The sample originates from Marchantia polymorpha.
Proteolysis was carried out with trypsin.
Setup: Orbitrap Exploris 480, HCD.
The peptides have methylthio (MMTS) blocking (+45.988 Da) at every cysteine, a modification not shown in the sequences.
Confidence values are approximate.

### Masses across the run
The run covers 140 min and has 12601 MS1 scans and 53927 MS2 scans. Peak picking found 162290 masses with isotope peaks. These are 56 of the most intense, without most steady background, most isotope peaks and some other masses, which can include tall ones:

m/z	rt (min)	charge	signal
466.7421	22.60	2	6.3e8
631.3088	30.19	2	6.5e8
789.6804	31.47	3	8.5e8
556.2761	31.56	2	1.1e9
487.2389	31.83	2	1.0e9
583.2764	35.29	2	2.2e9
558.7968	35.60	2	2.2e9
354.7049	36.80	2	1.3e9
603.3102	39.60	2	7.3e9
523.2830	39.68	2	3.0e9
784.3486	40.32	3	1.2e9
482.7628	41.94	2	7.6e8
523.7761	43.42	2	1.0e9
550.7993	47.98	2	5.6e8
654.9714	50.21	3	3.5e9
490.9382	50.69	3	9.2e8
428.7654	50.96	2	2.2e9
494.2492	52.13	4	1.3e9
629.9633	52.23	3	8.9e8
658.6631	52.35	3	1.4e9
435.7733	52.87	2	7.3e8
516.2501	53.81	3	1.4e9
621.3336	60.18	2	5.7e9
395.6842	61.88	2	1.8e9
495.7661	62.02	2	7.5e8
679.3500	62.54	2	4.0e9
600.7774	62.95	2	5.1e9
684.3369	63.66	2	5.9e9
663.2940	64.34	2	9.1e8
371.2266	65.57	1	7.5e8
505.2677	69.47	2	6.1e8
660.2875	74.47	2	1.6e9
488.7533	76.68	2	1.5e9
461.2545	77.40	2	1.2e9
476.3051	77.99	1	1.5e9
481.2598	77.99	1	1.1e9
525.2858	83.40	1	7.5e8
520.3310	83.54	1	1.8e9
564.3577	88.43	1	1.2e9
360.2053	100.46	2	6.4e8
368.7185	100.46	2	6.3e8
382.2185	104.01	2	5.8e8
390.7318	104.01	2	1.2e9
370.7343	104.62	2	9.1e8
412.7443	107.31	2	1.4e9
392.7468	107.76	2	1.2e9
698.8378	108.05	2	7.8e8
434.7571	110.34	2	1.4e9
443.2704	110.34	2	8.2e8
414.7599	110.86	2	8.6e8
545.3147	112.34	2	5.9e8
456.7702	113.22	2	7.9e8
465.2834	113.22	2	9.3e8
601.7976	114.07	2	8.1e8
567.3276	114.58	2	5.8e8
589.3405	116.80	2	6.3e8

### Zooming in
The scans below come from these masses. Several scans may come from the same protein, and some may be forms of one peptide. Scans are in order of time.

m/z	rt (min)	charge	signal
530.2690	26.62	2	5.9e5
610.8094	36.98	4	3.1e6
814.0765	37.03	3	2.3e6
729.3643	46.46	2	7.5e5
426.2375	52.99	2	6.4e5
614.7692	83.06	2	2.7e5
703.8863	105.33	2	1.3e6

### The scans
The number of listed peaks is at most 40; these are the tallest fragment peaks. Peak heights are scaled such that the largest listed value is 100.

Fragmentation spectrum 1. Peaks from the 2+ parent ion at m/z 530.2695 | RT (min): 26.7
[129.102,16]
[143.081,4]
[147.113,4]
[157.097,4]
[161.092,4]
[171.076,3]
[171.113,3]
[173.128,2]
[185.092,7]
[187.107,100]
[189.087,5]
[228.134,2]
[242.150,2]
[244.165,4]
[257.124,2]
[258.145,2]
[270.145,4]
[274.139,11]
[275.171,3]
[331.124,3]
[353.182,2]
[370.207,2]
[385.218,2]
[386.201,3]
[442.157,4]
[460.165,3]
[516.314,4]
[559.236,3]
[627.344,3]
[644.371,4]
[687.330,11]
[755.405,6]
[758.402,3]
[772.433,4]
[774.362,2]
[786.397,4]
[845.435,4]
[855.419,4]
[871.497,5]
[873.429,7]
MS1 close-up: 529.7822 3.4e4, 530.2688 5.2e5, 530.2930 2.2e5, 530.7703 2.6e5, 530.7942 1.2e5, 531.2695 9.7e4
Best hit: KVETNDVSPA [weak]
From: Clu domain-containing protein (Mp_6g08800, A0AAF6BQ08), if the peptide is right
Ion assignments:
157.097	int SP-CO
185.092	int SP
187.107	y2
274.139	y3
331.124	int TND
460.165	int ETND
687.330	b6
758.402	a7
786.397	b7
845.435	a8
855.419	b8-H2O
873.429	b8

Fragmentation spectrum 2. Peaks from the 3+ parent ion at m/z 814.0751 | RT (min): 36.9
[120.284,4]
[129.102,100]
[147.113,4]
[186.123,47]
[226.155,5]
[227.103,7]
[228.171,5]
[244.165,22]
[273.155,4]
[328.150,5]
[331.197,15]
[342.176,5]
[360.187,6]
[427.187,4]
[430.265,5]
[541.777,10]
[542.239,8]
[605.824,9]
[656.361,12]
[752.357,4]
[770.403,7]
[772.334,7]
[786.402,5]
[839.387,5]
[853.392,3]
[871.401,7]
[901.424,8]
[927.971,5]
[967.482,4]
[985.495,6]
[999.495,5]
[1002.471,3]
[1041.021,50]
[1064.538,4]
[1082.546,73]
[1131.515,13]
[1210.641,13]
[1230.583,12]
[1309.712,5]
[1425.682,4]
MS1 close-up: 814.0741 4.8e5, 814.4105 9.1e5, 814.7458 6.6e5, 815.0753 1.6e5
Best hit: SSGKPETVDTEVKPSQNPEVSPK [very strong]
From: Clu domain-containing protein (Mp_6g08800, A0AAF6BQ08)
Ion assignments:
129.102	y1-H2O
147.113	y1
186.123	int GK
226.155	y2-H2O
227.103	int PE
228.171	int VK
244.165	y2
273.155	int SGK
328.150	int PET
331.197	y3
342.176	b4-H2O
360.187	b4
430.265	y4
541.777	y10++
605.824	y11++
656.361	y6
770.403	y7
786.402	b8
901.424	b9
927.971	y17++
967.482	y9-H2O
985.495	y9
1002.471	b10
1041.021	y19++
1064.538	y10-H2O
1082.546	y10
1131.515	b11
1210.641	y11
1230.583	b12
1309.712	y12

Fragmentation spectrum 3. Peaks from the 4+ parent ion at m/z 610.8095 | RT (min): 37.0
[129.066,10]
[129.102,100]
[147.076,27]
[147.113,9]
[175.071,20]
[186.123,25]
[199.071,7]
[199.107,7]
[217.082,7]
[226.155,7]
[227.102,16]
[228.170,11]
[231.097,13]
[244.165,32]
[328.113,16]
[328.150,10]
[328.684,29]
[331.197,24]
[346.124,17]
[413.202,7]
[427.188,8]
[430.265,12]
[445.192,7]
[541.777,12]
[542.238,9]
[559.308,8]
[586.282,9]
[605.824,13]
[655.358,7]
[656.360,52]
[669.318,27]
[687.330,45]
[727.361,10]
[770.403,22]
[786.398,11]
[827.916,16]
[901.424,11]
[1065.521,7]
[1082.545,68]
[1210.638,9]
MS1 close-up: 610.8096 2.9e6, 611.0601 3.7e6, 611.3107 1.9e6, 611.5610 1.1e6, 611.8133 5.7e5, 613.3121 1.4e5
Same neutral mass as scan 2, in a different charge state and at about the same time. Recurring here: scan 2's y3, y4, y6, y7, y10, y10++, y11 and y11++.
Best hit: SSGKPETVDTEVKPSQNPEVSPK [very strong]
From: Clu domain-containing protein (Mp_6g08800, A0AAF6BQ08)
Ion assignments:
129.102	y1-H2O
147.076	a2
147.113	y1
175.071	b2
186.123	int GK
199.071	int DT-H2O
199.107	int PE-CO
217.082	int DT
226.155	y2-H2O
227.102	int PE
228.170	int VK
231.097	int ET
244.165	y2
328.113	int DTE-H2O
328.150	int PET
328.684	y6++
331.197	y3
346.124	int DTE
413.202	int PEVS
430.265	y4
445.192	int ETVD
541.777	y10++
559.308	y5
586.282	b6
605.824	y11++
655.358	y12++
656.360	y6
669.318	b7-H2O
687.330	b7
770.403	y7
786.398	b8
827.916	y15++
901.424	b9
1065.521	y10-NH3
1082.545	y10
1210.638	y11

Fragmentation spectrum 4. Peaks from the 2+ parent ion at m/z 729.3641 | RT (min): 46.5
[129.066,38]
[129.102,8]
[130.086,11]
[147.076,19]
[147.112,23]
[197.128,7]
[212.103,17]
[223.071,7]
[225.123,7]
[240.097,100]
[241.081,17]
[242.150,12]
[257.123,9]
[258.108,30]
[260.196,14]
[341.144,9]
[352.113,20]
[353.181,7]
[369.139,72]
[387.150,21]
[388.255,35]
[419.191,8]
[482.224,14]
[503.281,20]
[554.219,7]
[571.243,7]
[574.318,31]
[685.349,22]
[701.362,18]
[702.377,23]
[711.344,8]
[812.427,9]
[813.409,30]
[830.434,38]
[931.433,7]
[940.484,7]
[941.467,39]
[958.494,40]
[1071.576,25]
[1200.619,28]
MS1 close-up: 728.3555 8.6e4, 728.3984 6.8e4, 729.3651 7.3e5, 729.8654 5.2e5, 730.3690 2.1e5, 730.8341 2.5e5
Best hit: EQELQQQADGAIK [very strong]
From: Clu domain-containing protein (Mp_6g08800, A0AAF6BQ08)
Ion assignments:
129.066	int GA
129.102	y1-H2O
130.086	y1-NH3
147.112	y1
240.097	b2-H2O
241.081	b2-NH3
242.150	int LQ
257.123	int QQ
258.108	b2
260.196	y2
369.139	b3-H2O
387.150	b3
388.255	y4
482.224	b4-H2O
503.281	y5
574.318	y6
685.349	y7-NH3
702.377	y7
812.427	y8-H2O
813.409	y8-NH3
830.434	y8
940.484	y9-H2O
941.467	y9-NH3
958.494	y9
1071.576	y10
1200.619	y11

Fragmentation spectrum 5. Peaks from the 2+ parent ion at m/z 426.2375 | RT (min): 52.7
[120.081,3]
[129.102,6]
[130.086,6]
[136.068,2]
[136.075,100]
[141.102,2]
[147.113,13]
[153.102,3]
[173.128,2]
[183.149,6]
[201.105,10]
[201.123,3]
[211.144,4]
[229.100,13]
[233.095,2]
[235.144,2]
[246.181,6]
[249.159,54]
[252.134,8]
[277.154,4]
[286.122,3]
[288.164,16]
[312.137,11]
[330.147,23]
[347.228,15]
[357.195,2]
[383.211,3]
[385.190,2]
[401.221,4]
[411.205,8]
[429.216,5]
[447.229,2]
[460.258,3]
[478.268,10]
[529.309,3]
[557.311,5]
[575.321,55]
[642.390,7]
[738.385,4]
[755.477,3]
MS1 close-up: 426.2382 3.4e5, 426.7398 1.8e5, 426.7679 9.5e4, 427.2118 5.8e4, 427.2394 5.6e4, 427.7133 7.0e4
Best hit: LYPMTVK [very strong]
From: Clu domain-containing protein (Mp_6g08800, A0AAF6BQ08)
Ion assignments:
129.102	y1-H2O
130.086	y1-NH3
136.075	immonium Y
147.113	y1
173.128	int TV-CO
201.105	int PM-CO
201.123	int TV
229.100	int PM
233.095	int MT
246.181	y2
249.159	a2
277.154	b2
288.164	y5++
312.137	int PMT-H2O
330.147	int PMT
347.228	y3
429.216	int PMTV
460.258	y4-H2O
478.268	y4
557.311	y5-H2O
575.321	y5
738.385	y6

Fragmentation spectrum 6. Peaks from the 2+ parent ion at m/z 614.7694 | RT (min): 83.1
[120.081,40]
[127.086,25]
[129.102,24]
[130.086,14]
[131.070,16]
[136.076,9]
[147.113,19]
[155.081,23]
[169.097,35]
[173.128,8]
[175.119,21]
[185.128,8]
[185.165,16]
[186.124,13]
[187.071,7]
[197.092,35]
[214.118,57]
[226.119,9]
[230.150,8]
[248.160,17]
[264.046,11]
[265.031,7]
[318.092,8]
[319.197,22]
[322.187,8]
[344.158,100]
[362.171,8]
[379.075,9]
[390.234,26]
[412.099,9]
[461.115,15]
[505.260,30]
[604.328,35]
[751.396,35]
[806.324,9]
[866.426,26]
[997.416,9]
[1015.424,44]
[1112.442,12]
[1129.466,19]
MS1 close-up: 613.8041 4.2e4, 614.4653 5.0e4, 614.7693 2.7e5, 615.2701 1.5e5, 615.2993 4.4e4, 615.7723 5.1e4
Best hit: VNCDFVDAATK [very strong]
From: Clu domain-containing protein (Mp_6g08800, A0AAF6BQ08)
Ion assignments:
120.081	immonium F
129.102	y1-H2O
130.086	y1-NH3
147.113	y1
186.124	a2
187.071	int DA
197.092	b2-NH3
214.118	b2
230.150	y2-H2O
248.160	y2
264.046	int NC
265.031	int CD
319.197	y3
362.171	int DFV
379.075	int NCD
390.234	y4
412.099	int CDF
461.115	b4-NH3
505.260	y5
604.328	y6
751.396	y7
866.426	y8
997.416	y9-H2O
1015.424	y9
1112.442	y10-NH3
1129.466	y10

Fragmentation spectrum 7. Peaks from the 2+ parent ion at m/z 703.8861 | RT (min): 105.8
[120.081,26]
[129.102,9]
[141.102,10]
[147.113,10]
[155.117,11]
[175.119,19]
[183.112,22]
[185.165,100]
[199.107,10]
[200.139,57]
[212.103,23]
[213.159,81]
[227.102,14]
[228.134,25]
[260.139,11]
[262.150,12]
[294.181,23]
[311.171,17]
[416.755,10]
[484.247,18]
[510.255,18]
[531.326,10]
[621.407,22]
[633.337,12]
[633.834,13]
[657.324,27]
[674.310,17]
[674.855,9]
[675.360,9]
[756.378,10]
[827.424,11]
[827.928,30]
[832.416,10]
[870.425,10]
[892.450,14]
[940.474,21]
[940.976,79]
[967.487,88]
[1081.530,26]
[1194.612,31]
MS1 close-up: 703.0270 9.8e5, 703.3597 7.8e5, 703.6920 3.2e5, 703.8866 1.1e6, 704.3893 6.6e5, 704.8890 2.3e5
Best hit: IVLNPNVFTDFK [very strong]
From: Clu domain-containing protein (Mp_6g08800, A0AAF6BQ08)
Ion assignments:
120.081	immonium F
129.102	y1-H2O
147.113	y1
185.165	a2
200.139	int LN-CO
212.103	int NP
213.159	b2
228.134	int LN
294.181	y2
311.171	int PNV
484.247	y8++
510.255	y4
657.324	y5
674.310	int PNVFTD
967.487	y8
1081.530	y9
1194.612	y10

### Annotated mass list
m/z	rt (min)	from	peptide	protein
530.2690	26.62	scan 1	KVETNDVSPA (uncertain)	Clu domain-containing protein (A0AAF6BQ08), if the peptide is right
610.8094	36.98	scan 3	SSGKPETVDTEVKPSQNPEVSPK	Clu domain-containing protein (A0AAF6BQ08)
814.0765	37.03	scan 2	SSGKPETVDTEVKPSQNPEVSPK	Clu domain-containing protein (A0AAF6BQ08)
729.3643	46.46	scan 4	EQELQQQADGAIK	Clu domain-containing protein (A0AAF6BQ08)
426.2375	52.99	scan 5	LYPMTVK	Clu domain-containing protein (A0AAF6BQ08)
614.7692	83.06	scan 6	VNCDFVDAATK	Clu domain-containing protein (A0AAF6BQ08)
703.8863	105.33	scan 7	IVLNPNVFTDFK	Clu domain-containing protein (A0AAF6BQ08)

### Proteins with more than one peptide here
- Scans 2, 3, 4, 5, 6 and 7: 5 peptides of Clu domain-containing protein (Mp_6g08800, A0AAF6BQ08). These scans cover residues 33-55, 97-103, 454-464, 511-523 and 768-779 of its 1500 residues. Scan 1 may belong here too.